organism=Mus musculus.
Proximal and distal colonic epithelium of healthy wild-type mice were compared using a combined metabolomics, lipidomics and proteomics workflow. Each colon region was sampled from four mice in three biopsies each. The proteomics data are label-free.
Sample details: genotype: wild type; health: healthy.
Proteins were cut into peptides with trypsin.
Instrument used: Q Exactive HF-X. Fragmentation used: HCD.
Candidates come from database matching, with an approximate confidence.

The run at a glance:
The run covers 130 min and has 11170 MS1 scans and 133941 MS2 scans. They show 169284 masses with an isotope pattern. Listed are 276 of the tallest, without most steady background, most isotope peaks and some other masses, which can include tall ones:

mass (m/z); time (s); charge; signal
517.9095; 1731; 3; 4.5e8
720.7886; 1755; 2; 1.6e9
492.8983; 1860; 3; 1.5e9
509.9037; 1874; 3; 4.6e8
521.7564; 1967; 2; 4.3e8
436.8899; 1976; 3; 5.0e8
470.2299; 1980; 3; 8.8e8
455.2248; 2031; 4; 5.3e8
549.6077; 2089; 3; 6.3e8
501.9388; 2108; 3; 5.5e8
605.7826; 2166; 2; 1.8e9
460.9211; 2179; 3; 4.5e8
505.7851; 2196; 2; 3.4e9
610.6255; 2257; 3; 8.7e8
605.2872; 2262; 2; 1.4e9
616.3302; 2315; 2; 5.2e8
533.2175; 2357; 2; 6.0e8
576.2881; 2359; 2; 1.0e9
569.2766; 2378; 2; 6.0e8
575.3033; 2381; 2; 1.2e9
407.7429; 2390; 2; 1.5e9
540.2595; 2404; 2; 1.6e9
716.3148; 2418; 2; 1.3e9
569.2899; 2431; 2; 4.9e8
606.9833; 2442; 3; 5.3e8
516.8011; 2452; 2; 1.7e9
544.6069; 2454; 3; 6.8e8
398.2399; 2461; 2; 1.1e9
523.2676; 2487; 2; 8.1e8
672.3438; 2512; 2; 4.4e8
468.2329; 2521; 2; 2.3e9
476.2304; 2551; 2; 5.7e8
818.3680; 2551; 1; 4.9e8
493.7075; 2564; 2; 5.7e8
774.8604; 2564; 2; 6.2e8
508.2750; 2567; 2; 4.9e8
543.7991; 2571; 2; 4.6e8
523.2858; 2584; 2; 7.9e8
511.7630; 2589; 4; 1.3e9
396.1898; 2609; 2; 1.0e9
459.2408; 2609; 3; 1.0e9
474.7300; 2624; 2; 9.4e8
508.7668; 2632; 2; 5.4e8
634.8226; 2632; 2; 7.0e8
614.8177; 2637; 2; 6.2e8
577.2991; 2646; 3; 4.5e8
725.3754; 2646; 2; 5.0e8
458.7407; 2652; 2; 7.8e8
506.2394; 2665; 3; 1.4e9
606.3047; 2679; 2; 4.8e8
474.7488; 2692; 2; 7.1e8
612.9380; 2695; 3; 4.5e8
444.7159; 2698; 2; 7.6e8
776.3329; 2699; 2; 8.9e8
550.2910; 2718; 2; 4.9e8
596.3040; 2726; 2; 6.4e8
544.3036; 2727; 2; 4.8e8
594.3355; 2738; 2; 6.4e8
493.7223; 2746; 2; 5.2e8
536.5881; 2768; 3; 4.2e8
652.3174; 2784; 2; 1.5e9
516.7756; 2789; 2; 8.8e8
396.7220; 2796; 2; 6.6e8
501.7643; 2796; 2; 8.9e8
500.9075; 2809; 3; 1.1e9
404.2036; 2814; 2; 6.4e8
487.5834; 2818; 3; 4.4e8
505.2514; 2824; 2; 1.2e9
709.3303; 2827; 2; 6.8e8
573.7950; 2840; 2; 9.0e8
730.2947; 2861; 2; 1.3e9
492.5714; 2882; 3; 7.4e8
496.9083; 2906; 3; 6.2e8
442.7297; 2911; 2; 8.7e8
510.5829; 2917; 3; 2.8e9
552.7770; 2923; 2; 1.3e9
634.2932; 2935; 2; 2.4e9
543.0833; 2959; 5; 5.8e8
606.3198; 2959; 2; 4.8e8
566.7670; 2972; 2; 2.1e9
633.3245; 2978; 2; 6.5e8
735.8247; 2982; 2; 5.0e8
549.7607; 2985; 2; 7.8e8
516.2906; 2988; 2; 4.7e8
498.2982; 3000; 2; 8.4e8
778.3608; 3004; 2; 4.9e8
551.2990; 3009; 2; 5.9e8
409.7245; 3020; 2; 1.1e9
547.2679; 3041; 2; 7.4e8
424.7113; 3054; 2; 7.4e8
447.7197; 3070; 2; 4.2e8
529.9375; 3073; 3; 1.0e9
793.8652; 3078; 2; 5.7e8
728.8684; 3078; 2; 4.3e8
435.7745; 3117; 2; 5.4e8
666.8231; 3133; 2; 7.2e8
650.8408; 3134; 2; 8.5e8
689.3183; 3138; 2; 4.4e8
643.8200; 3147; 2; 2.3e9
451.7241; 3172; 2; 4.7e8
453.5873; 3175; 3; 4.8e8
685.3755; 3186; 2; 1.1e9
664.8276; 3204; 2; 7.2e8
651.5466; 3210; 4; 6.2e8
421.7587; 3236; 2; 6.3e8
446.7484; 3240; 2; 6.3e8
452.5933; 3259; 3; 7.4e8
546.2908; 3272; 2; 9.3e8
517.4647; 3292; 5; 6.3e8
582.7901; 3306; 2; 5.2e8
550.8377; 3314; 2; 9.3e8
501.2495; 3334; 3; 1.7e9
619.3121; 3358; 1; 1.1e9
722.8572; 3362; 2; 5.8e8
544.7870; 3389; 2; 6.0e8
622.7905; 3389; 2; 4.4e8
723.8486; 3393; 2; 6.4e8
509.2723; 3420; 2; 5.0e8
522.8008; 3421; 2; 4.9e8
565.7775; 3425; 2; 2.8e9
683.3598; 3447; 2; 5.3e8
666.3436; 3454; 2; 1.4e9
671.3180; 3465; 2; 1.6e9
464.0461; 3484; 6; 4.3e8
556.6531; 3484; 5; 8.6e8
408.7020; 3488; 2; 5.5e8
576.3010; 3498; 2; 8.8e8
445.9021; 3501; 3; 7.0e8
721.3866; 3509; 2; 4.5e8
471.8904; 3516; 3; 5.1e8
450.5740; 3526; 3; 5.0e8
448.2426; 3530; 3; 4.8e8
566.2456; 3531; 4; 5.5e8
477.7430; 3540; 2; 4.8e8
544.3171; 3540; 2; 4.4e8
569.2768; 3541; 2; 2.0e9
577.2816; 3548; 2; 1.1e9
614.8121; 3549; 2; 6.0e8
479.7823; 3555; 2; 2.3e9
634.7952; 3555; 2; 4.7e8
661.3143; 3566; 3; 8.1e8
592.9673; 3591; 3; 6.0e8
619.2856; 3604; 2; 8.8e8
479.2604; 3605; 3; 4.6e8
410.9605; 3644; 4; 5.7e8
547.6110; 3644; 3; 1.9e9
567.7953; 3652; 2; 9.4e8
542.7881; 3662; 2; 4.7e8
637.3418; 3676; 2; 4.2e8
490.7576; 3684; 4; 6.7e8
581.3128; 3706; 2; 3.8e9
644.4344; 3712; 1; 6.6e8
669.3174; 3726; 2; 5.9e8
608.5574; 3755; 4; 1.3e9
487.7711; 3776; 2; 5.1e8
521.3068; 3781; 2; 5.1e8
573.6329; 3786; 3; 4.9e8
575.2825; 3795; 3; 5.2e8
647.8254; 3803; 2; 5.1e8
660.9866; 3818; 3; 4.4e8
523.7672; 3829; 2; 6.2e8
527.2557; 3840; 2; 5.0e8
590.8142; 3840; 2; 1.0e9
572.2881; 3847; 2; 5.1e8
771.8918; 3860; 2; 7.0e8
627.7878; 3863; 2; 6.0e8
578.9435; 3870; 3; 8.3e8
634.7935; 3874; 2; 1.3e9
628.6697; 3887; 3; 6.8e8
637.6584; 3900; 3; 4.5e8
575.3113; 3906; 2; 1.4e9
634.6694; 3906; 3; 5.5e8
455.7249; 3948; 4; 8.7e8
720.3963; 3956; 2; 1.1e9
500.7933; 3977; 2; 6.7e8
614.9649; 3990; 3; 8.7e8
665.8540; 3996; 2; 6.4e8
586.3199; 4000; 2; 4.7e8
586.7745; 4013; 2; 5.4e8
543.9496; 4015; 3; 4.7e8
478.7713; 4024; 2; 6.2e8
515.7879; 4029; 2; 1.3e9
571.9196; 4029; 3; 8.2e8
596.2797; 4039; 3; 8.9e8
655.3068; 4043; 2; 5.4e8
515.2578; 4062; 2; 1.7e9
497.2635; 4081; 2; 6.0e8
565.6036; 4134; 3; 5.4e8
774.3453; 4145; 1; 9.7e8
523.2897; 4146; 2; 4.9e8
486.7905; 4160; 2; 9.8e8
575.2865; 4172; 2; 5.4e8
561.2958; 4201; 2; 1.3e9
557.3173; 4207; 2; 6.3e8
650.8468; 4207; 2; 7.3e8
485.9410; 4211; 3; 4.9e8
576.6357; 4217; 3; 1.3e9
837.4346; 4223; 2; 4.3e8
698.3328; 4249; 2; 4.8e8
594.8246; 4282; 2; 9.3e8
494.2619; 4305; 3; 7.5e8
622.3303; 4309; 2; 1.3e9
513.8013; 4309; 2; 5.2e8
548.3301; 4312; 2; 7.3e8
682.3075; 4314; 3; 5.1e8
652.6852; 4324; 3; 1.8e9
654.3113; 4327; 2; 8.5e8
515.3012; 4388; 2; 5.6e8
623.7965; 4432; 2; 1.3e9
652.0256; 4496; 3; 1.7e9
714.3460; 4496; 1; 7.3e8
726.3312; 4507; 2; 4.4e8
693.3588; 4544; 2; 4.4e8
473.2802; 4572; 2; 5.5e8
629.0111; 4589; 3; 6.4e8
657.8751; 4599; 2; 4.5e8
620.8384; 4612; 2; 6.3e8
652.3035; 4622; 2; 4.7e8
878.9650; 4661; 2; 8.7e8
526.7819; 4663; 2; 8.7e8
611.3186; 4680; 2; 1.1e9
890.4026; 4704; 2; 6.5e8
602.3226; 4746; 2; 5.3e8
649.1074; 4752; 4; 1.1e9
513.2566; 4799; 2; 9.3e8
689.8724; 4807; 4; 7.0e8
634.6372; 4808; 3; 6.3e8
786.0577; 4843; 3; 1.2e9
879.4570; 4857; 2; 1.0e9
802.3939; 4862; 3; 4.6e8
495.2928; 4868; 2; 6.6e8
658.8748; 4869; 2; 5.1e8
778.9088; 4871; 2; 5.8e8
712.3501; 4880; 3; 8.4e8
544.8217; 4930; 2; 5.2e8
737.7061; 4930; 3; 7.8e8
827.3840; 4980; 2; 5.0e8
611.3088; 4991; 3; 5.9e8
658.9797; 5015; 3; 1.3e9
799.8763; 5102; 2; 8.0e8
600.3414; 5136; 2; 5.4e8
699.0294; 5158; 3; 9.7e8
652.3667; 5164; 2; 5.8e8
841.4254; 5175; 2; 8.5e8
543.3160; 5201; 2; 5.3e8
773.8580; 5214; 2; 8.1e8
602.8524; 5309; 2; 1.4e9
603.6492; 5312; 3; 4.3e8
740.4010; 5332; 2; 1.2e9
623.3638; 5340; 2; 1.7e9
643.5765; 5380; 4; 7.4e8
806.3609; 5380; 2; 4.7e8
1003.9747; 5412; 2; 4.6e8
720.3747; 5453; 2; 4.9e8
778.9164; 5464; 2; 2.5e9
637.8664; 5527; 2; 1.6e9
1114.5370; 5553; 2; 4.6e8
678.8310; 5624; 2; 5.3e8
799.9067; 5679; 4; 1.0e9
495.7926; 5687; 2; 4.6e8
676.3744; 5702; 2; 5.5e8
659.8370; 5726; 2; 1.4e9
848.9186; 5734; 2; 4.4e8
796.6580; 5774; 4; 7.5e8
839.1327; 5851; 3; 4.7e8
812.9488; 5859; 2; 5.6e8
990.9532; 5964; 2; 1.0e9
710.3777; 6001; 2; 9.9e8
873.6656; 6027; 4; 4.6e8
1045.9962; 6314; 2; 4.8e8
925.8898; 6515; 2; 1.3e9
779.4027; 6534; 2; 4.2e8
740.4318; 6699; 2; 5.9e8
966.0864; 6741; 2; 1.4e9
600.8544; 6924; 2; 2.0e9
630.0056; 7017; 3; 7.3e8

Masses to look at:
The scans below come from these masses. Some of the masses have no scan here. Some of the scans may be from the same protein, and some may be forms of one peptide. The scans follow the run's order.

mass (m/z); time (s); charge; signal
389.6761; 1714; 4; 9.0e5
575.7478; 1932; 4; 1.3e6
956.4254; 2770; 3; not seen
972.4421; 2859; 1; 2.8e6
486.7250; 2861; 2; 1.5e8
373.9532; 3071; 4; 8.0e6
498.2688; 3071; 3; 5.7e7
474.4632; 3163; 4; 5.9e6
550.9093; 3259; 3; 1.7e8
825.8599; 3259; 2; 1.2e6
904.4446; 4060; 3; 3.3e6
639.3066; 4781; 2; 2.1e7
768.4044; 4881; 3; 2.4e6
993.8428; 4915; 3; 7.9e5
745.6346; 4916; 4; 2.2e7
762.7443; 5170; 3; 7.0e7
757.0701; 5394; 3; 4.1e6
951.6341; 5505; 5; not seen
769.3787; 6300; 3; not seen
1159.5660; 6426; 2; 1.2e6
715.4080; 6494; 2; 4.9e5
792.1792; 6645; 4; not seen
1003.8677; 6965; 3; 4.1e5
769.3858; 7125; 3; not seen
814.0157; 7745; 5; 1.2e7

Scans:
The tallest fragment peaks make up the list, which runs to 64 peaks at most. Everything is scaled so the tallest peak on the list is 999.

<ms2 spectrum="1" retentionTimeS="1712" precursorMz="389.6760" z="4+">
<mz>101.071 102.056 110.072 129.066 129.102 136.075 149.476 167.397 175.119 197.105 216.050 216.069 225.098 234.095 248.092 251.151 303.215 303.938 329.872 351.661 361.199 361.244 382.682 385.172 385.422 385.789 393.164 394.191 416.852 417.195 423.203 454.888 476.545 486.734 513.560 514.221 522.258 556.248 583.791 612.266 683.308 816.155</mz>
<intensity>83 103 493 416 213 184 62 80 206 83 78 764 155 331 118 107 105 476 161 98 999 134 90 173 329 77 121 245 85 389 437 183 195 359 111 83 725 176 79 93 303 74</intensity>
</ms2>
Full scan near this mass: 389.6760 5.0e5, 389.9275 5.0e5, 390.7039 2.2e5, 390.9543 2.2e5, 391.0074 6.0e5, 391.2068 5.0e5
Candidates: no peptide assigned

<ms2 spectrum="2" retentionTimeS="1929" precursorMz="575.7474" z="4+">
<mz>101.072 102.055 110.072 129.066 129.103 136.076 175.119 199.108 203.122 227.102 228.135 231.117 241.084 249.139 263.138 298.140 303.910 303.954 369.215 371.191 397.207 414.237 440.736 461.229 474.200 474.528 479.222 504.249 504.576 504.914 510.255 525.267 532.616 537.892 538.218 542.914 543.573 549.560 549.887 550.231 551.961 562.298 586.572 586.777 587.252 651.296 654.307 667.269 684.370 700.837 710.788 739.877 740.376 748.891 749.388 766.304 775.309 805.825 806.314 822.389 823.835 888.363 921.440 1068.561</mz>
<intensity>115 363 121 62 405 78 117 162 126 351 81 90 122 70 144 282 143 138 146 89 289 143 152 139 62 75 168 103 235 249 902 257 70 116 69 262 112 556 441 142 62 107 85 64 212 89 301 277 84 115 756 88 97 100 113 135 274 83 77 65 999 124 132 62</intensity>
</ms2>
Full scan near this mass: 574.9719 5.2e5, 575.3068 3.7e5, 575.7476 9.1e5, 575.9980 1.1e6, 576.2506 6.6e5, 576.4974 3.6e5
Candidates: {"PEAVQEPESC[Carbamidomethyl]SEHRAEC[Carbamidomethyl]ER": "99%"}
Source protein: Mucin-2 (Muc2, Q80Z19)
Peaks accounted for:
mz,ion
175.119,y(1)
479.222,y(7)^2
587.252,y(9)^2
667.269,y(10)^2
710.788,y(11)^2
474.200,y(11)^3
775.309,y(12)^2
823.835,y(13)^2
549.560,y(13)^3
888.363,y(14)^2
227.102,b(2)
298.140,b(3)
397.207,b(4)
525.267,b(5)
654.307,b(6)
766.304,y(12)-18^2
199.108,a(2)
369.215,a(4)
228.135,internal VQ
101.072,immonium Q
102.055,immonium E
110.072,immonium H

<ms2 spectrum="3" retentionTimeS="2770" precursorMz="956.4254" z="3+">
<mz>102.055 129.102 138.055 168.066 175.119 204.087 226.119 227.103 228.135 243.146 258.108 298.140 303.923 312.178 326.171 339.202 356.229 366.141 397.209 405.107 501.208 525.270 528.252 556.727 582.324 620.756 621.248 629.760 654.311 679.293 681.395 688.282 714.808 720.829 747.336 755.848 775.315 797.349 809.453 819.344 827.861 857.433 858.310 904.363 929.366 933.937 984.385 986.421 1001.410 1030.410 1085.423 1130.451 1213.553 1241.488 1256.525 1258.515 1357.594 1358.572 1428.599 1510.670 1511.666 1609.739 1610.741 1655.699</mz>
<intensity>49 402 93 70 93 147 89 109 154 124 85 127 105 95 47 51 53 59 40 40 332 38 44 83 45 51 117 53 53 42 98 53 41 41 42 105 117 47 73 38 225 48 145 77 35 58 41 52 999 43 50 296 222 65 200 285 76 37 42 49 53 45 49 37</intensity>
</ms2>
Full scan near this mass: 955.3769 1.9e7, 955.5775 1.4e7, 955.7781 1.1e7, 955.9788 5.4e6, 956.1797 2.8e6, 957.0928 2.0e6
Candidates: {"INKPEVQC[Carbamidomethyl]EDPEAVQEPESC[Carbamidomethyl]SEHR": "99%"}
Source protein: Mucin-2 (Muc2, Q80Z19)
Peaks accounted for:
mz,ion
175.119,y(1)
312.178,y(2)
528.252,y(4)
688.282,y(5)
775.315,y(6)
904.363,y(7)
1001.410,y(8)
501.208,y(8)^2
1130.451,y(9)
1258.515,y(10)
629.760,y(10)^2
1357.594,y(11)
679.293,y(11)^2
714.808,y(12)^2
827.861,y(14)^2
1256.525,y(21)^2
228.135,b(2)
356.229,b(3)
582.324,b(5)
681.395,b(6)
809.453,b(7)
1213.553,b(10)
1510.670,b(13)
755.848,b(13)^2
1609.739,b(14)
933.937,b(16)^2
984.385,y(8)-17
556.727,y(9)-18^2
1241.488,y(10)-17
620.756,y(10)-18^2
621.248,y(10)-17^2
819.344,y(14)-17^2
1085.423,y(18)-17^2
339.202,b(3)-17
747.336,b(13)-17^2
227.103,internal PE
243.146,internal NK
258.108,internal QE
298.140,internal PEA
326.171,internal PEV
397.209,internal PEAV
405.107,internal C[Carbamidomethyl]ED
525.270,internal PEAVQ
654.311,internal PEAVQE
102.055,immonium E
1511.666,b(13)+i
1610.741,b(14)+i

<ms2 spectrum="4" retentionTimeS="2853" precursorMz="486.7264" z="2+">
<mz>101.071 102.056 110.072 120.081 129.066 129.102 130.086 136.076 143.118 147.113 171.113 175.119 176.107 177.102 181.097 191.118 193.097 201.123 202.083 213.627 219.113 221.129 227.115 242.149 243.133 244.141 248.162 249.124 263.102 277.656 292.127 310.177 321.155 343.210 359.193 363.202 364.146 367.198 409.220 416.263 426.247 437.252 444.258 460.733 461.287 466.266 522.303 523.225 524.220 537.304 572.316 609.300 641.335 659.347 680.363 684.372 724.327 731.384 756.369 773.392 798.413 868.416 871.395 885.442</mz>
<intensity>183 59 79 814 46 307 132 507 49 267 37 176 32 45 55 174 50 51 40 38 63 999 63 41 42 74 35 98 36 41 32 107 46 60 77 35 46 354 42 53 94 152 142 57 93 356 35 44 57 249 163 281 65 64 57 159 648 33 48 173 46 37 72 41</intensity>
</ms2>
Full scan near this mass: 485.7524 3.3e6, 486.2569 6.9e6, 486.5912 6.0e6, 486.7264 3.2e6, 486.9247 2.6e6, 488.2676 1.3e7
Candidates: {"TFDGDVYR": "99%"}
Source protein: Mucin-2 (Muc2, Q80Z19)
Peaks accounted for:
mz,ion
175.119,y(1)
437.252,y(3)
609.300,y(5)
724.327,y(6)
871.395,y(7)
249.124,b(2)
321.155,y(2)-17
221.129,a(2)
263.102,internal FD
120.081,immonium F
136.076,immonium Y
Further peaks fit a co-eluting peptide: SRVTQSNFAVGYK (3+, m/z 486.26): y(1) 147.113, b(2) 244.141, y(2) 310.177, b(3) 343.210, y(3) 367.198, b(4) 444.258, y(4) 466.266, y(5) 537.304, b(5) 572.316, b(6) 659.347, y(6) 684.372, b(7) 773.392, y(7) 798.413, y(8) 885.442

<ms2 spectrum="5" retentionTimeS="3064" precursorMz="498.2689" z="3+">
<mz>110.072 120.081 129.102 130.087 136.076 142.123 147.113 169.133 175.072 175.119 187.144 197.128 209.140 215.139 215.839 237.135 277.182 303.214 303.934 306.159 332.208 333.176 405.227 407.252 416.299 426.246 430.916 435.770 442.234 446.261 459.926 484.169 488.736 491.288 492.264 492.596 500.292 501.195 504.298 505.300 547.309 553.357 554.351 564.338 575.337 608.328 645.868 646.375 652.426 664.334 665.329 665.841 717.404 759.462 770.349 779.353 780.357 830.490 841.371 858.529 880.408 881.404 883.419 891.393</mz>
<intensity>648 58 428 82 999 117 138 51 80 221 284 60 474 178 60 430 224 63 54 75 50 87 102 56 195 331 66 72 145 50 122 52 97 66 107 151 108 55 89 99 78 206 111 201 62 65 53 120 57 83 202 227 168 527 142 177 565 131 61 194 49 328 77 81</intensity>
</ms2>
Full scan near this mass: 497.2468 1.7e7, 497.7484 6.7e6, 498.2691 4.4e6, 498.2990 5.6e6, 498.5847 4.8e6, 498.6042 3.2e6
Candidates: {"DSYKEFAVHLKR": "99%"}
Source protein: Mucin-2 (Muc2, Q80Z19)
Peaks accounted for:
mz,ion
175.119,y(1)
303.214,y(2)
416.299,y(3)
553.357,y(4)
277.182,y(4)^2
652.426,y(5)
435.770,y(7)^2
500.292,y(8)^2
564.338,y(9)^2
645.868,y(10)^2
430.916,y(10)^3
459.926,y(11)^3
841.371,b(7)
491.288,y(8)-18^2
175.072,a(2)
492.264,precursor-18^3
492.596,precursor-17^3
110.072,immonium H
120.081,immonium F
136.076,immonium Y
Further peaks fit a co-eluting peptide: HVLVTLGEK (2+, m/z 498.30): y(1) 147.113, b(2) 237.135, y(3) 333.176, y(4) 446.261, y(5) 547.309, y(6) 646.375, y(7) 759.462, y(8) 858.529

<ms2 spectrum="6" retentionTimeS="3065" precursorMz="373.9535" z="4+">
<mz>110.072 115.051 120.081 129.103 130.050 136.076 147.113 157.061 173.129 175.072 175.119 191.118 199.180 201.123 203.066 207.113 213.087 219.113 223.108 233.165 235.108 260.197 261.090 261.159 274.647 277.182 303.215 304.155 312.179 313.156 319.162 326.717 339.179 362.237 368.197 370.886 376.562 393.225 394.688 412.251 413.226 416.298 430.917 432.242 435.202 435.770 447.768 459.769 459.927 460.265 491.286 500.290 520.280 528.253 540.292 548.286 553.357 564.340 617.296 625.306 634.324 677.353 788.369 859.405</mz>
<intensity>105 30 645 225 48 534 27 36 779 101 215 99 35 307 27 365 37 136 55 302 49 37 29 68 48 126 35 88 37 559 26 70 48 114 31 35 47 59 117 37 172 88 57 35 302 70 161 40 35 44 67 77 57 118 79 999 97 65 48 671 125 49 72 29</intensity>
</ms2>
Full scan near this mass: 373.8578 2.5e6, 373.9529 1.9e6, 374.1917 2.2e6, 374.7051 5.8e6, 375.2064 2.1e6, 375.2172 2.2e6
The same neutral mass as scan 5, in a different charge state and at about the same time. The peaks in common include scan 5's y(3), y(4), y(4)^2, y(7)^2, y(8)^2, y(9)^2, y(10)^3 and y(11)^3.
Candidates: {"DSYKEFAVHLKR": "99%"}
Source protein: Mucin-2 (Muc2, Q80Z19)
Peaks accounted for:
mz,ion
175.119,y(1)
303.215,y(2)
416.298,y(3)
553.357,y(4)
277.182,y(4)^2
326.717,y(5)^2
362.237,y(6)^2
435.770,y(7)^2
500.290,y(8)^2
564.340,y(9)^2
376.562,y(9)^3
430.917,y(10)^3
459.927,y(11)^3
203.066,b(2)
491.286,y(8)-18^2
175.072,a(2)
110.072,immonium H
120.081,immonium F
136.076,immonium Y
460.265,y(11)^3+i
Further peaks fit a co-eluting peptide: LFAYPDTHR (3+, m/z 373.86): b(2) 261.159, y(2) 312.179, y(3) 413.226, y(4) 528.253, y(5) 625.306, y(6) 788.369, y(7) 859.405

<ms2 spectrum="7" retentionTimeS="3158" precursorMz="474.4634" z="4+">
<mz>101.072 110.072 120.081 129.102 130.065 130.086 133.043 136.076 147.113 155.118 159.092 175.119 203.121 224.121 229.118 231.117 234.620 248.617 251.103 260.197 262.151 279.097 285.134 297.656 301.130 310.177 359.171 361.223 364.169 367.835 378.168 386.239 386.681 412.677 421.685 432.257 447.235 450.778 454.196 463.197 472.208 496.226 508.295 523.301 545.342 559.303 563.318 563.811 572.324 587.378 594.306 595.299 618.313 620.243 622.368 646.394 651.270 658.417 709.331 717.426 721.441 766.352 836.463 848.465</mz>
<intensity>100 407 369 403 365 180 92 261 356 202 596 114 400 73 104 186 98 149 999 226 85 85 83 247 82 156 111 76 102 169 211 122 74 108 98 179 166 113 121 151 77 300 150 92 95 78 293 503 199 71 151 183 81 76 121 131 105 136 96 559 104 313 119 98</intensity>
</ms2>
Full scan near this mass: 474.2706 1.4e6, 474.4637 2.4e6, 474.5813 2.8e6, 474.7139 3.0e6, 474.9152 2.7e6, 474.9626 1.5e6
Candidates: {"SRN[Deamidated]HVC[Carbamidomethyl]STWGDFHYK": "95%"}
Source protein: Mucin-2 (Muc2, Q80Z19)
Peaks accounted for:
mz,ion
147.113,y(1)
310.177,y(2)
447.235,y(3)
224.121,y(3)^2
594.306,y(4)
297.656,y(4)^2
709.331,y(5)
766.352,y(6)
359.171,b(3)
496.226,b(4)
248.617,b(4)^2
595.299,b(5)
378.168,b(6)^2
421.685,b(7)^2
472.208,b(8)^2
651.270,b(11)^2
129.102,y(1)-18
130.086,y(1)-17
412.677,b(7)-18^2
463.197,b(8)-18^2
110.072,immonium H
120.081,immonium F
133.043,immonium C(cam)
136.076,immonium Y
159.092,immonium W

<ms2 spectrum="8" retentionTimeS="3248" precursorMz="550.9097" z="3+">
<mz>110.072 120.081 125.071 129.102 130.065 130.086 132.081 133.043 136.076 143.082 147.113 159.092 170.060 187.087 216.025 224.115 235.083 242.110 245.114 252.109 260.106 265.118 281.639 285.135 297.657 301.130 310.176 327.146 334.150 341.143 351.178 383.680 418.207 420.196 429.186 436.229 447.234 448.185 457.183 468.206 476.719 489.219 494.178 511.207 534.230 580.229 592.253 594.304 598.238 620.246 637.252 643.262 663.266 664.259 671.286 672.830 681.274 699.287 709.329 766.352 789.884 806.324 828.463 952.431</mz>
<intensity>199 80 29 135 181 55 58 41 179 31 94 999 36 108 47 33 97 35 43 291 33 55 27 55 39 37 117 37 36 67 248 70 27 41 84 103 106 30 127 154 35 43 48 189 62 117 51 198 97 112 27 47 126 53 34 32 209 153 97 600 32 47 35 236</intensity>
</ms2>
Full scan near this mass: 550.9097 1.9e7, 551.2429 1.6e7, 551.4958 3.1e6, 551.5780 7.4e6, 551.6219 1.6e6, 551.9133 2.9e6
Compared with scan 7, the neutral mass is about 244.12 Da lighter. The peaks in common include that scan's y(1), y(2), y(3), y(4), y(4)^2, y(5) and y(6). Shifted by that mass: scan 7's b(4) to 252.109 (b(2) here), b(5) to 351.178 (b(3) here).
Candidates: {"NHVC[Carbamidomethyl]STWGDFHYK": "99%"}
Source protein: Mucin-2 (Muc2, Q80Z19)
Peaks accounted for:
mz,ion
147.113,y(1)
310.176,y(2)
447.234,y(3)
594.304,y(4)
297.657,y(4)^2
709.329,y(5)
766.352,y(6)
383.680,y(6)^2
952.431,y(7)
476.719,y(7)^2
252.109,b(2)
351.178,b(3)
511.207,b(4)
598.238,b(5)
699.287,b(6)
129.102,y(1)-18
130.086,y(1)-17
468.206,y(7)-17^2
235.083,b(2)-17
334.150,b(3)-17
494.178,b(4)-17
580.229,b(5)-18
681.274,b(6)-18
341.143,b(6)-18^2
224.115,a(2)
260.106,internal VC[Carbamidomethyl]
285.135,internal FH
301.130,internal HY
448.185,internal VC[Carbamidomethyl]ST
457.183,internal GDFH
110.072,immonium H
120.081,immonium F
133.043,immonium C(cam)
136.076,immonium Y
159.092,immonium W

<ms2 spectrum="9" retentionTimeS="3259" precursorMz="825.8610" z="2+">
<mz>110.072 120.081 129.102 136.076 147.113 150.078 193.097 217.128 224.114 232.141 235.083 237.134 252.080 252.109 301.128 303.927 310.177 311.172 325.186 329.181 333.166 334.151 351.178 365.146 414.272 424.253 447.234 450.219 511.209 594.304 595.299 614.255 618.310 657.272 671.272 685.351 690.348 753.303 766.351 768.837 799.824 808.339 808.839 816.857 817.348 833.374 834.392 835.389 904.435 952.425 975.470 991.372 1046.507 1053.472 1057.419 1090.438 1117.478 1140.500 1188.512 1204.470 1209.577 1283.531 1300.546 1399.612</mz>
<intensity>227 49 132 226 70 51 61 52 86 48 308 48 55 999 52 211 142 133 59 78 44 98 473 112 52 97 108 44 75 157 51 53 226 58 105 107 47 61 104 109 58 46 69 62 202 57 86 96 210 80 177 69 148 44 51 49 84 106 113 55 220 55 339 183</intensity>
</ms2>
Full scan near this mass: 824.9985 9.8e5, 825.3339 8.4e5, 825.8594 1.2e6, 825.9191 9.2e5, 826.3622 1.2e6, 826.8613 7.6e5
The same neutral mass as scan 8, at another charge and at about the same time. Recurring here: scan 8's b(3), b(4), y(1), y(2), y(3), y(4), y(6) and y(7).
Candidates: {"NHVC[Carbamidomethyl]STWGDFHYK": "99%"}
Source protein: Mucin-2 (Muc2, Q80Z19)
Peaks accounted for:
mz,ion
147.113,y(1)
310.177,y(2)
447.234,y(3)
594.304,y(4)
766.351,y(6)
952.425,y(7)
1053.472,y(8)
1140.500,y(9)
1300.546,y(10)
1399.612,y(11)
768.837,y(12)^2
252.109,b(2)
351.178,b(3)
511.209,b(4)
1057.419,b(9)
671.272,b(11)^2
129.102,y(1)-18
235.083,b(2)-17
333.166,b(3)-18
334.151,b(3)-17
224.114,a(2)
816.857,precursor-18^2
817.348,precursor-17^2
237.134,internal HV
301.128,internal HY
110.072,immonium H
120.081,immonium F
136.076,immonium Y

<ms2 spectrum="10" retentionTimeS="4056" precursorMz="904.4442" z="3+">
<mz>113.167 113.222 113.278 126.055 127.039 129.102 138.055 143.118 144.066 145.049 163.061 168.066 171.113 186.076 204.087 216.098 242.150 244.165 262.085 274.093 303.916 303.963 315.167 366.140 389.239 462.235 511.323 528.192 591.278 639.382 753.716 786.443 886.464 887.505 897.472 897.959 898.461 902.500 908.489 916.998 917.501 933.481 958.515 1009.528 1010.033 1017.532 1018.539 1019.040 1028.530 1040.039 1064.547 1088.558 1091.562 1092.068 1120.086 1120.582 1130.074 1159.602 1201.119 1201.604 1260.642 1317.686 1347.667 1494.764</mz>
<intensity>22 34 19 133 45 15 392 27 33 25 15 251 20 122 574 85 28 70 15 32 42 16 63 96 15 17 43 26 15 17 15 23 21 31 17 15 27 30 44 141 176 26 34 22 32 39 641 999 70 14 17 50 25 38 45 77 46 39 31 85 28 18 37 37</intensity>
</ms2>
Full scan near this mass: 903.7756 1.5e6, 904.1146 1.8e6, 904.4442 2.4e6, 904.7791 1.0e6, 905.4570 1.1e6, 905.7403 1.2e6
Candidates: {"AVAYGEKN[Glycan:HexNAc2Hex2Fuc1]LTFQGPLPK at M+2": "90%"}
Source protein: Sialate O-acetylesterase (Siae, P70665)
Peaks accounted for:
mz,ion
244.165,y(2)
511.323,y(5)
639.382,y(6)
887.505,y(8)
171.113,b(2)
242.150,b(3)
462.235,b(5)
591.278,b(6)
129.102,y(1)-18
143.118,a(2)
138.055,oxonium HexNAc fragment
144.066,oxonium HexNAc fragment
168.066,oxonium HexNAc-2H2O
186.076,oxonium HexNAc-H2O
204.087,oxonium HexNAc
366.140,oxonium HexHexNAc
528.192,oxonium Hex2HexNAc
916.998,Y0^2
1018.539,Y1^2
1091.562,Y1+Fuc^2
1120.086,Y2^2
315.167,internal GEK
917.501,Y0^2+i
1019.040,Y1^2+i
1092.068,Y1+Fuc^2+i
1120.582,Y2^2+i

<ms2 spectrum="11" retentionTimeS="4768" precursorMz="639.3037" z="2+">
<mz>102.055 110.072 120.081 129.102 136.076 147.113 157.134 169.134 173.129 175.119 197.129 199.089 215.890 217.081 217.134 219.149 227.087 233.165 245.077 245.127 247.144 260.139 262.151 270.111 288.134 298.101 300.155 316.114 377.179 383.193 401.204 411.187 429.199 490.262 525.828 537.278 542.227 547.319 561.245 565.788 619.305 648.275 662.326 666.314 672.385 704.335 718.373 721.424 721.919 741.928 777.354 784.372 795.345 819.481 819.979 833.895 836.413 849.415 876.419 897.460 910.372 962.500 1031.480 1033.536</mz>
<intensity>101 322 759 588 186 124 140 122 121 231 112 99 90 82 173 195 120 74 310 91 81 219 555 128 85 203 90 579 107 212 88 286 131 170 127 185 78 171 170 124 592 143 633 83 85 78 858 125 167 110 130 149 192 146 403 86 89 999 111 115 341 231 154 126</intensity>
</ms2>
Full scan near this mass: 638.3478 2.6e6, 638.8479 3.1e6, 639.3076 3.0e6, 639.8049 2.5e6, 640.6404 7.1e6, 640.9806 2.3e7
Candidates: {"EDALMVELDSR": "99%"}
Source protein: Mucin-2 (Muc2, Q80Z19)
Peaks accounted for:
mz,ion
175.119,y(1)
262.151,y(2)
377.179,y(3)
490.262,y(4)
619.305,y(5)
718.373,y(6)
849.415,y(7)
962.500,y(8)
1033.536,y(9)
245.077,b(2)
316.114,b(3)
429.199,b(4)
245.127,y(2)-17
298.101,b(3)-18
411.187,b(4)-18
542.227,b(5)-18
102.055,a(1)
217.081,a(2)
401.204,a(4)
300.155,internal DAL

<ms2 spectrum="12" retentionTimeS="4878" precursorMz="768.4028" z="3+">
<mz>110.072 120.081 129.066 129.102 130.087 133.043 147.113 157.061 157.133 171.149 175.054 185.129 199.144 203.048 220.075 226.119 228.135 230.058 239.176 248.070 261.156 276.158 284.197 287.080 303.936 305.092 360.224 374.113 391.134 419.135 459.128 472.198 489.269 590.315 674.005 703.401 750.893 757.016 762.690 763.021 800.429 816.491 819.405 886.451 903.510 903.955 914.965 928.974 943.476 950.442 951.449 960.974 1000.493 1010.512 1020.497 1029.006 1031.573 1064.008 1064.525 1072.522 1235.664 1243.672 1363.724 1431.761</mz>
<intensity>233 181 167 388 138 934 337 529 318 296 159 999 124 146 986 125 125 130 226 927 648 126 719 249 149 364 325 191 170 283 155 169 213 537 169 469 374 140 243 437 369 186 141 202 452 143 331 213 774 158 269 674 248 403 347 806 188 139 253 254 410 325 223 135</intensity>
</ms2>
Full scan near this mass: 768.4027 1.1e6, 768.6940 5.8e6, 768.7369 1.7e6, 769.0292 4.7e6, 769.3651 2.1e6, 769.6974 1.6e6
Candidates: {"LAVVN[Deamidated]GAM[Oxidation]VSTPHYSSGLLIEK": "50%"}
Source protein: Mucin-2 (Muc2, Q80Z19), if the peptide is right
Peaks accounted for:
mz,ion
147.113,y(1)
276.158,y(2)
1243.672,y(11)
1431.761,y(13)
960.974,y(18)^2
1010.512,y(19)^2
674.005,y(19)^3
185.129,b(2)
284.197,b(3)
129.102,y(1)-18
130.087,y(1)-17
928.974,y(18)-64^2
157.133,a(2)
110.072,immonium H

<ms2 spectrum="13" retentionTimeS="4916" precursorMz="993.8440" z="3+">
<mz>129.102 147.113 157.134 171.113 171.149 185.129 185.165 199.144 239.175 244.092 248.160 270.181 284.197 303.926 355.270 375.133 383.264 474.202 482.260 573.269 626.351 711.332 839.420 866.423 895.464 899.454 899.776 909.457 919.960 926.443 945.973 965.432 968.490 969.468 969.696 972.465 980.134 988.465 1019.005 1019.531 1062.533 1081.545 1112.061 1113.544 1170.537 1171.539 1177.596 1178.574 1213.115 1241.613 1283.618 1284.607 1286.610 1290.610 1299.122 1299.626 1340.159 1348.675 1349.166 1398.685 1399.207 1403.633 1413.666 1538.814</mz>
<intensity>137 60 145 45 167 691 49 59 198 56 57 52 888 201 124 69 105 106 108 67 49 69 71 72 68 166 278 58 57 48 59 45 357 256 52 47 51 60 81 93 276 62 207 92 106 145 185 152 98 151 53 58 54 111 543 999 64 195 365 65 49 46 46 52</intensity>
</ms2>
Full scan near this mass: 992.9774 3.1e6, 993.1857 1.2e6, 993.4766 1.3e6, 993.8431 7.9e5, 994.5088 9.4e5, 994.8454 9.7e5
Candidates: {"LAVVN[Deamidated]GAMVSTPHYSSGLLIEKNDAYTK": "99%"}
Source protein: Mucin-2 (Muc2, Q80Z19)
Peaks accounted for:
mz,ion
147.113,y(1)
248.160,y(2)
482.260,y(4)
711.332,y(6)
839.420,y(7)
1081.545,y(9)
1538.814,y(14)
919.960,y(16)^2
968.490,y(17)^2
1019.005,y(18)^2
1062.533,y(19)^2
1112.061,y(20)^2
1177.596,y(21)^2
1213.115,y(22)^2
1241.613,y(23)^2
1299.122,y(24)^2
1348.675,y(25)^2
185.129,b(2)
284.197,b(3)
383.264,b(4)
626.351,b(7)
129.102,y(1)-18
1290.610,y(24)-17^2
1340.159,y(25)-17^2
157.134,a(2)
355.270,a(4)
171.113,internal AV
171.149,internal VV-28
199.144,internal VV
244.092,internal N[Deamidated]GA
270.181,internal AVV
375.133,internal N[Deamidated]GAM
1299.626,y(24)^2+i
1349.166,y(25)^2+i

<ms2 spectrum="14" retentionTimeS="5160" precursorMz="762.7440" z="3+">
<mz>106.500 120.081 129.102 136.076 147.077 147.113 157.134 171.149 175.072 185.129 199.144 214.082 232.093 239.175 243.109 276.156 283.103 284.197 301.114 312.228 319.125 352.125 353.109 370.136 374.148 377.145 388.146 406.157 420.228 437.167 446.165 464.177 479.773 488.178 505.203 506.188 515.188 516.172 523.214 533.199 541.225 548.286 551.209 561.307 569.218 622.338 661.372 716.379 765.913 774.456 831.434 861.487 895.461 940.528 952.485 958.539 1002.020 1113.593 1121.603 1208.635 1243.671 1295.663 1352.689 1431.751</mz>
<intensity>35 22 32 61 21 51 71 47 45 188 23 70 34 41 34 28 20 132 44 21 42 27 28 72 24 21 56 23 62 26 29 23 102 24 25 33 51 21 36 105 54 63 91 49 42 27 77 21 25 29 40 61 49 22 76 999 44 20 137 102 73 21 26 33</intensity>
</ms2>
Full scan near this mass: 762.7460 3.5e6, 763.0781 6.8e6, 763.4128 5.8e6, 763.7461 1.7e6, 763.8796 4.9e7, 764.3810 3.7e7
Relative to scan 13, this peptide measures about 693.30 Da lighter. Recurring here: scan 13's b(2), b(3) and y(1). Shifted by that mass, divided by the ion's charge: that scan's y(24)^2 to 952.485 (y(18)^2 here), y(25)^2 to 1002.020 (y(19)^2 here).
Candidates: {"LAVVNGAMVSTPHYSSGLLIEK": "90%"}
Source protein: Mucin-2 (Muc2, Q80Z19)
Peaks accounted for:
mz,ion
147.113,y(1)
276.156,y(2)
1243.671,y(11)
622.338,y(11)^2
1431.751,y(13)
716.379,y(13)^2
765.913,y(14)^2
831.434,y(15)^2
895.461,y(17)^2
952.485,y(18)^2
1002.020,y(19)^2
185.129,b(2)
284.197,b(3)
129.102,y(1)-18
157.134,a(2)
214.082,internal SSG-18
232.093,internal SSG
243.109,internal NGA
374.148,internal NGAM
136.076,immonium Y

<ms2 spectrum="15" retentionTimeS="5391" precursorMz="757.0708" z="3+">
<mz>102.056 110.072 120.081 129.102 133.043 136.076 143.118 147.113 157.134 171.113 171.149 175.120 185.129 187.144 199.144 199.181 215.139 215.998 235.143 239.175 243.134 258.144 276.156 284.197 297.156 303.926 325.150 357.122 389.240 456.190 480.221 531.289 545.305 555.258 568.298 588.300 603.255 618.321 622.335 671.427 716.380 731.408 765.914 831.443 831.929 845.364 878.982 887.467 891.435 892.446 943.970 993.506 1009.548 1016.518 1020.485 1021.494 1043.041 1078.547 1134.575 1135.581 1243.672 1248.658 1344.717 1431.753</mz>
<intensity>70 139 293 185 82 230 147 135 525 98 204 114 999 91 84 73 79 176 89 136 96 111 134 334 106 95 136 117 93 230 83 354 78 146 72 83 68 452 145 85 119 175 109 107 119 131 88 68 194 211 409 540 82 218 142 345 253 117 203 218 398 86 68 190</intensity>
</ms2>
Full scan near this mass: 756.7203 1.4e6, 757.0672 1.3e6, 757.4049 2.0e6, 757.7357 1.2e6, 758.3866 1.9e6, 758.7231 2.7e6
Against scan 14, the neutral mass is about 17.02 Da lighter. Recurring here: scan 14's b(3), y(1), y(2), y(11), y(11)^2, y(13), y(13)^2 and y(14)^2. Shifted by that mass, divided by the ion's charge: scan 14's y(18)^2 to 943.970, y(19)^2 to 993.506.
Candidates: {"LAVVN[Ammonia-loss]GAMVSTPHYSSGLLIEK": "70%"}
Source protein: Mucin-2 (Muc2, Q80Z19), if the peptide is right
Peaks accounted for:
mz,ion
147.113,y(1)
276.156,y(2)
389.240,y(3)
1243.672,y(11)
622.335,y(11)^2
1344.717,y(12)
1431.753,y(13)
716.380,y(13)^2
765.914,y(14)^2
943.970,y(18)^2
993.506,y(19)^2
1043.041,y(20)^2
185.129,b(2)
284.197,b(3)
129.102,y(1)-18
258.144,y(2)-18
157.134,a(2)
143.118,internal AV-28
171.113,internal AV
171.149,internal VV-28
199.144,internal VV
215.139,internal IE-28
243.134,internal IE
325.150,internal VN[Ammonia-loss]GA
357.122,internal N[Ammonia-loss]GAM
102.056,immonium E
110.072,immonium H
136.076,immonium Y

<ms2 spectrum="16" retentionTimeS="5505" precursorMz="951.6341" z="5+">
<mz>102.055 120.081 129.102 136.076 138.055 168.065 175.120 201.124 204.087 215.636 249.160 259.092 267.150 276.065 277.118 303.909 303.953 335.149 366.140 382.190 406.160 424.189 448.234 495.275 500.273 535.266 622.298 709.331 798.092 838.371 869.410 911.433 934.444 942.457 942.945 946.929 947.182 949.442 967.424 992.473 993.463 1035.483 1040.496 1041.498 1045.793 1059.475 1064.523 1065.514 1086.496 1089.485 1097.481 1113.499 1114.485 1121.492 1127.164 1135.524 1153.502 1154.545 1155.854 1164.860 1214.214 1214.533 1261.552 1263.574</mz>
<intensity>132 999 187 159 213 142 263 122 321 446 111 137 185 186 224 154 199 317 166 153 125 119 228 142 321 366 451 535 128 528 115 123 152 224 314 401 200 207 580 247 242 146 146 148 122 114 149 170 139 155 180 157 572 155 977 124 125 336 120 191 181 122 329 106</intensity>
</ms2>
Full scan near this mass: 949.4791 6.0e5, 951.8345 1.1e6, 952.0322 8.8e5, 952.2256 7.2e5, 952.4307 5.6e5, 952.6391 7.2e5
Candidates: {"LMHLTSDELNPNPDKEKPAC[Carbamidomethyl]NAQELEEC[Carbamidomethyl]DIFFEESSSLC[Carbamidomethyl]R at M+1": "75%", "LMHLTSDELNPNPDKEKPAC[Carbamidomethyl]N[Deamidated]AQELEEC[Carbamidomethyl]DIFFEESSSLC[Carbamidomethyl]R": "5%"}
Source protein: NudC domain-containing protein 1 (Nudcd1, Q6PIP5)
Peaks accounted for, assuming the first:
mz,ion
175.120,y(1)
335.149,y(2)
448.234,y(3)
535.266,y(4)
622.298,y(5)
709.331,y(6)
838.371,y(7)
967.424,y(8)
1114.485,y(9)
1261.552,y(10)
1059.475,y(26)^3
382.190,b(3)
495.275,b(4)
1040.496,b(9)
1154.545,b(10)
949.442,b(25)^3
992.473,b(26)^3
1035.483,b(27)^3
1127.164,b(29)^3
1164.860,b(30)^3
201.124,internal SL
259.092,internal EE
276.065,internal C[Carbamidomethyl]D
277.118,internal FE
406.160,internal FEE
424.189,internal FFE
102.055,immonium E
120.081,immonium F
1041.498,b(9)+i

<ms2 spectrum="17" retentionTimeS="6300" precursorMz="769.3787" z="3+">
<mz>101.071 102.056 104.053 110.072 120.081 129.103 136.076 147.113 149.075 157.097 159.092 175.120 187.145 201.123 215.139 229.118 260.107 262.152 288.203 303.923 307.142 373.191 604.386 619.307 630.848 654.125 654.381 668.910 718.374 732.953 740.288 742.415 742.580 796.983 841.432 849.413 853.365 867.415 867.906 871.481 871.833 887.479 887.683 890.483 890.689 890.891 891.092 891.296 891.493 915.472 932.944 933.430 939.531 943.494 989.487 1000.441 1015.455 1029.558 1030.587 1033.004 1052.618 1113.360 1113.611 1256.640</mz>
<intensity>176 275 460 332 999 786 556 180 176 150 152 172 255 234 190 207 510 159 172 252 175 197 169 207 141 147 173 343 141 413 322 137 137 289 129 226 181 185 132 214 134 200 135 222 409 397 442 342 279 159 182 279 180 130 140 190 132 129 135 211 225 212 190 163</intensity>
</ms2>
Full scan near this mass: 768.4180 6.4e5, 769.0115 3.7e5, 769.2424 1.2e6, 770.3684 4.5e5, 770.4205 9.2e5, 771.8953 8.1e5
Relative to scan 11, the neutral mass is about 1028.52 Da heavier. Shared peaks include that scan's y(1), y(2), y(5), y(6) and y(7).
Candidates: {"AGLSLMWNREDALMVELDSR": "90%"}
Source protein: Mucin-2 (Muc2, Q80Z19)
Peaks accounted for:
mz,ion
175.120,y(1)
262.152,y(2)
619.307,y(5)
718.374,y(6)
849.413,y(7)
867.415,y(14)^2
932.944,y(15)^2
989.487,y(16)^2
1033.004,y(17)^2
101.071,a(2)
102.056,immonium E
104.053,immonium M
159.092,immonium W

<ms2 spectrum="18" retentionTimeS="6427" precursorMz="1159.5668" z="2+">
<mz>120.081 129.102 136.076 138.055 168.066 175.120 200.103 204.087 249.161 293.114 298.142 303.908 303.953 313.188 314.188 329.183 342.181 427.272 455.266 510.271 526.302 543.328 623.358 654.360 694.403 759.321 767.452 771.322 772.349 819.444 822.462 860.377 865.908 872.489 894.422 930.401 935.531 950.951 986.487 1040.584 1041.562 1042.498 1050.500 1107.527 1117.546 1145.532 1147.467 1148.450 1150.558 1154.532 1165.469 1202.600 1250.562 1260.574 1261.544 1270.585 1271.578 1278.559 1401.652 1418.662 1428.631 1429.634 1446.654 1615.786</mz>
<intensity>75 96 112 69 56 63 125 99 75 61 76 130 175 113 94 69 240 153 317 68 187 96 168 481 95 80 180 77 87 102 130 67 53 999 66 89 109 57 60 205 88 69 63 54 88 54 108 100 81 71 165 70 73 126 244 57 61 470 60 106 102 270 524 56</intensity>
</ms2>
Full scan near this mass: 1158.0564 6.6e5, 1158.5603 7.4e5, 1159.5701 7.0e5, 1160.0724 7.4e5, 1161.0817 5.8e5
Candidates: {"QC[Carbamidomethyl]AVYHTSSMLPAPPFIAQIS": "99%"}
Source protein: Sialate O-acetylesterase (Siae, P70665)
Peaks accounted for:
mz,ion
872.489,y(8)
1040.584,y(10)
759.321,b(6)
860.377,b(7)
1165.469,b(10)
1278.559,b(11)
1446.654,b(13)
772.349,b(14)^2
894.422,b(16)^2
950.951,b(17)^2
986.487,b(18)^2
1050.500,b(19)^2
329.183,y(3)-18
1147.467,b(10)-18
1148.450,b(10)-17
1260.574,b(11)-18
1261.544,b(11)-17
1428.631,b(13)-18
1429.634,b(13)-17
1250.562,a(11)
1418.662,a(13)
1150.558,precursor-18^2
200.103,internal AQ
313.188,internal IAQ
342.181,internal PPF
455.266,internal PPFI
510.271,internal PAPPF
526.302,internal PPFIA
623.358,internal PAPPFI
654.360,internal PPFIAQ
120.081,immonium F
136.076,immonium Y

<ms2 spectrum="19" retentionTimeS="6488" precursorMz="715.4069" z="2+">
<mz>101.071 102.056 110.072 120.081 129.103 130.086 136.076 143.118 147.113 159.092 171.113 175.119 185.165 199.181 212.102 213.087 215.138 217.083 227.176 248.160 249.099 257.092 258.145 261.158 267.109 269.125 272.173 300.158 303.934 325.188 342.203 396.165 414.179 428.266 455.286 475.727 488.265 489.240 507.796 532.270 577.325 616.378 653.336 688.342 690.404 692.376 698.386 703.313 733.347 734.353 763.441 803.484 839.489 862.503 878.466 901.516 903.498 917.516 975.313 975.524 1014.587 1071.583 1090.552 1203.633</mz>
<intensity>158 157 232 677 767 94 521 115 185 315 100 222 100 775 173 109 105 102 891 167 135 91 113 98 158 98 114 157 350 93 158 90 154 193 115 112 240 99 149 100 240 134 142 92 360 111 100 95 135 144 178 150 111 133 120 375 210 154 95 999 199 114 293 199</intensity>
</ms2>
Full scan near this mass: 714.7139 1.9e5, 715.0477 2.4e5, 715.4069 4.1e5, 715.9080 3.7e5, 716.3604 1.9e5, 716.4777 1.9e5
Candidates: {"LLLDPDFSLLQR": "99%"}
Source protein: WD repeat-containing protein 11 (Wdr11, Q8K1X1)
Peaks accounted for:
mz,ion
175.119,y(1)
616.378,y(5)
763.441,y(6)
878.466,y(7)
975.524,y(8)
488.265,y(8)^2
1090.552,y(9)
1203.633,y(10)
227.176,b(2)
455.286,b(4)
199.181,a(2)
342.203,internal LLD
101.071,immonium Q
120.081,immonium F

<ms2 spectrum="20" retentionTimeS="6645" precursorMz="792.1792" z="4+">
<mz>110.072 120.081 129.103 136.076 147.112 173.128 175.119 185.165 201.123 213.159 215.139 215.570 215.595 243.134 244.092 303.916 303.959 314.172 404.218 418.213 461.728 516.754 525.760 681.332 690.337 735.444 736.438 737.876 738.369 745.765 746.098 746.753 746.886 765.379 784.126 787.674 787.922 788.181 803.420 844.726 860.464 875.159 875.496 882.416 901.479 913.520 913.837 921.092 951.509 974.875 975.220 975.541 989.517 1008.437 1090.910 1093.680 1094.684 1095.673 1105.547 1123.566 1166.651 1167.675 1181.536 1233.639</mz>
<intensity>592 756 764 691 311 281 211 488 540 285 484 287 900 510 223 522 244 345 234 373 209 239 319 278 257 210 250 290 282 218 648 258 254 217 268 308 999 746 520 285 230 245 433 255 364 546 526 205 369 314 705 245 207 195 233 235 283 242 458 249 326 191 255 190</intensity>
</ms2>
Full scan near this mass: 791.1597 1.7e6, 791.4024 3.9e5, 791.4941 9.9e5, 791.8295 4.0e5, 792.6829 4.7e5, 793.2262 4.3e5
Candidates: {"RGLGEAGGHSQIESILITIKDDTIYLTHK": "90%"}
Source protein: Mucin-2 (Muc2, Q80Z19)
Peaks accounted for:
mz,ion
147.112,y(1)
875.496,y(7)
1105.547,y(9)
1233.639,y(10)
418.213,b(9)^2
461.728,b(10)^2
525.760,b(11)^2
690.337,b(14)^2
746.886,b(15)^2
803.420,b(16)^2
129.103,y(1)-18
681.332,b(8)-17
516.754,b(11)-18^2
737.876,b(15)-18^2
738.369,b(15)-17^2
901.479,b(18)-18^2
787.674,precursor-18^4
787.922,precursor-17^4
110.072,immonium H
136.076,immonium Y

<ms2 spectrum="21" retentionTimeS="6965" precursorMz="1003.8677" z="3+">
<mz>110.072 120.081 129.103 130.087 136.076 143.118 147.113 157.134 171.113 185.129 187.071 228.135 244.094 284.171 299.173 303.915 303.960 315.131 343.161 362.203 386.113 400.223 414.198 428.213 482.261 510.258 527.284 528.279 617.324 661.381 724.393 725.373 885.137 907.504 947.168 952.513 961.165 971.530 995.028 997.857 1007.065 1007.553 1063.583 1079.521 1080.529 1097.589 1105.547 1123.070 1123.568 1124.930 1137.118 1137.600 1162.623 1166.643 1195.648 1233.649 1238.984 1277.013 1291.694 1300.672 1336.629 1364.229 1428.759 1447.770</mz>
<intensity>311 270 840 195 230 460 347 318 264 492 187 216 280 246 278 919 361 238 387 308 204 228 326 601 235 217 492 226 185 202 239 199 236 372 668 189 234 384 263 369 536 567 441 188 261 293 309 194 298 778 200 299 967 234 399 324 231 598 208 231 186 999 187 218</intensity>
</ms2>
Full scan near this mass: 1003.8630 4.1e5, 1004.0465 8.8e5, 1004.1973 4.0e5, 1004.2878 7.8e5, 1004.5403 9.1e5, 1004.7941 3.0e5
Against scan 20, the neutral mass is about 156.11 Da lighter. Recurring here: scan 20's y(1), y(9) and y(10). Moved by the same mass, divided by the ion's charge: scan 20's b(16)^2 to 725.373 (b(15)^2 here).
Candidates: {"GLGEAGGHSQIESILITIKDDTIYLTHK": "90%"}
Source protein: Mucin-2 (Muc2, Q80Z19)
Peaks accounted for:
mz,ion
147.113,y(1)
284.171,y(2)
1105.547,y(9)
1233.649,y(10)
617.324,y(10)^2
1447.770,y(12)
724.393,y(12)^2
1291.694,y(23)^2
947.168,y(26)^3
171.113,b(2)
228.135,b(3)
428.213,b(5)
1336.629,b(14)
725.373,b(15)^2
129.103,y(1)-18
130.087,y(1)-17
143.118,a(2)
997.857,precursor-18^3
315.131,internal GEAG
110.072,immonium H
136.076,immonium Y

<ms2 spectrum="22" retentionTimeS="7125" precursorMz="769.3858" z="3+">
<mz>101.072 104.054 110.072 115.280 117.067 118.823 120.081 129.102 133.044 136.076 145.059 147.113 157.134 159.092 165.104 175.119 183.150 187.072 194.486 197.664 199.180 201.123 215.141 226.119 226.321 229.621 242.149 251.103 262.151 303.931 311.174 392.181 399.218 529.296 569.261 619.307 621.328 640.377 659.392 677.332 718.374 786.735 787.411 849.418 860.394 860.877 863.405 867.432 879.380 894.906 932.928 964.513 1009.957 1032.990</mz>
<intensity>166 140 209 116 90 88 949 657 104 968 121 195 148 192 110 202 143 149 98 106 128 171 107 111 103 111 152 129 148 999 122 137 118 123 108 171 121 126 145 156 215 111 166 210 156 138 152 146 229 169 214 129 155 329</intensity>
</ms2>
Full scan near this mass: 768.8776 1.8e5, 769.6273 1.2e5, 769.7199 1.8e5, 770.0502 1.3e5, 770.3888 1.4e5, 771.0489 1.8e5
Same precursor as scan 17, but 14 min later. Shared peaks include scan 17's y(1), y(2), y(5), y(6), y(7), y(14)^2, y(15)^2 and y(17)^2.
Candidates: {"AGLSLMWNREDALMVELDSR": "90%"}
Source protein: Mucin-2 (Muc2, Q80Z19)
Peaks accounted for:
mz,ion
175.119,y(1)
262.151,y(2)
619.307,y(5)
718.374,y(6)
849.418,y(7)
867.432,y(14)^2
932.928,y(15)^2
1032.990,y(17)^2
242.149,b(3)
311.174,b(4)-18
101.072,a(2)
104.054,immonium M
159.092,immonium W

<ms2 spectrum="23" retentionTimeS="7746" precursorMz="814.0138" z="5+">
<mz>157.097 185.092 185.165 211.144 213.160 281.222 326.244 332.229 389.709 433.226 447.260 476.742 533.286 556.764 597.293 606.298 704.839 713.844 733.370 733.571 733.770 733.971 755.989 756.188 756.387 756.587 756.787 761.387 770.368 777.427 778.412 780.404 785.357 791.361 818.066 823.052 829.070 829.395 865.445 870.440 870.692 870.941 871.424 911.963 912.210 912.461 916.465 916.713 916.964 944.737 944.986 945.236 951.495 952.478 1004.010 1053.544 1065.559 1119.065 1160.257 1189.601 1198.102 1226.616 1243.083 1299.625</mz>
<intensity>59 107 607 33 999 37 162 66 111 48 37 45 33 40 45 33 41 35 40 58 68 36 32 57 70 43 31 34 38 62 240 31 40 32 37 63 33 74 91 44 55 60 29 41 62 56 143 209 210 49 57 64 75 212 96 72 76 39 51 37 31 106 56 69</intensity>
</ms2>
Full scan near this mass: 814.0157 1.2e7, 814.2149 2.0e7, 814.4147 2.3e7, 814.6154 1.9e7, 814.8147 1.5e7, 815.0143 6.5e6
Candidates: {"DDTIYLTHKLAVVN[Deamidated]GAMVSTPHYSSGLLIEKNDAYTK": "25%", "DDTIYLTHKLAVVNGAMVSTPHYSSGLLIEKN[Deamidated]DAYTK": "10%", "HGPIQVEFVSADLEEDIISRIFRIYNASRPQDGHR at M+1": "5%"}
Source protein: Mucin-2 (Muc2, Q80Z19), if the peptide is right
Peaks accounted for, assuming the first:
mz,ion
597.293,y(5)
761.387,y(14)-17^2
1053.544,y(19)-18^2
1299.625,b(24)-17^2

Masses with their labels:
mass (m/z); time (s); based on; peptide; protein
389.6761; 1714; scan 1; unknown; -
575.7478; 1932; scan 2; PEAVQEPESC[Carbamidomethyl]SEHRAEC[Carbamidomethyl]ER; Muc2
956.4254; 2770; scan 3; INKPEVQC[Carbamidomethyl]EDPEAVQEPESC[Carbamidomethyl]SEHR; Muc2
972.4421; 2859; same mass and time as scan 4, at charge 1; TFDGDVYR; Muc2
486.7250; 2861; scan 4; TFDGDVYR; Muc2
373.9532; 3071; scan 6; DSYKEFAVHLKR; Muc2
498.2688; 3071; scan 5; DSYKEFAVHLKR; Muc2
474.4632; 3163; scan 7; SRN[Deamidated]HVC[Carbamidomethyl]STWGDFHYK; Muc2
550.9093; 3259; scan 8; NHVC[Carbamidomethyl]STWGDFHYK; Muc2
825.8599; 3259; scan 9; NHVC[Carbamidomethyl]STWGDFHYK; Muc2
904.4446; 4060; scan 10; AVAYGEKN[Glycan:HexNAc2Hex2Fuc1]LTFQGPLPK at M+2; Siae
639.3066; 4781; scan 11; EDALMVELDSR; Muc2
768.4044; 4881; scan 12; LAVVN[Deamidated]GAM[Oxidation]VSTPHYSSGLLIEK (uncertain); Muc2, if the peptide is right
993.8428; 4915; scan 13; LAVVN[Deamidated]GAMVSTPHYSSGLLIEKNDAYTK; Muc2
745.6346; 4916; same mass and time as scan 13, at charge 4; LAVVN[Deamidated]GAMVSTPHYSSGLLIEKNDAYTK; Muc2
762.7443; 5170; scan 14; LAVVNGAMVSTPHYSSGLLIEK; Muc2
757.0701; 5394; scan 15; LAVVN[Ammonia-loss]GAMVSTPHYSSGLLIEK (uncertain); Muc2, if the peptide is right
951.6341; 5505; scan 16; LMHLTSDELNPNPDKEKPAC[Carbamidomethyl]NAQELEEC[Carbamidomethyl]DIFFEESSSLC[Carbamidomethyl]R at M+1 (uncertain); Nudcd1
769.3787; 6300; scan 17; AGLSLMWNREDALMVELDSR; Muc2
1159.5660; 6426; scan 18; QC[Carbamidomethyl]AVYHTSSMLPAPPFIAQIS; Siae
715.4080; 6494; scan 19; LLLDPDFSLLQR; Wdr11
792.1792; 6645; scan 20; RGLGEAGGHSQIESILITIKDDTIYLTHK; Muc2
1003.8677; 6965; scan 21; GLGEAGGHSQIESILITIKDDTIYLTHK; Muc2
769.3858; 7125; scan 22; AGLSLMWNREDALMVELDSR; Muc2
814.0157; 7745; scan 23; DDTIYLTHKLAVVN[Deamidated]GAMVSTPHYSSGLLIEKNDAYTK (only a guess); Muc2, if the peptide is right

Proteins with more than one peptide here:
- Scans 2, 3, 4, 5, 6, 7, 8, 9, 11, 13, 14, 17, 20, 21 and 22: 12 peptides of Mucin-2 (Muc2, Q80Z19). These scans cover residues 29-51, 66-133, 138-157 and 197-225 of its 4576 residues. Scans 12, 15 and 23 may belong here too.
- Scans 10 and 18: 2 peptides of Sialate O-acetylesterase (Siae, P70665). These scans cover residues 420-436 and 517-537 of its 541 residues.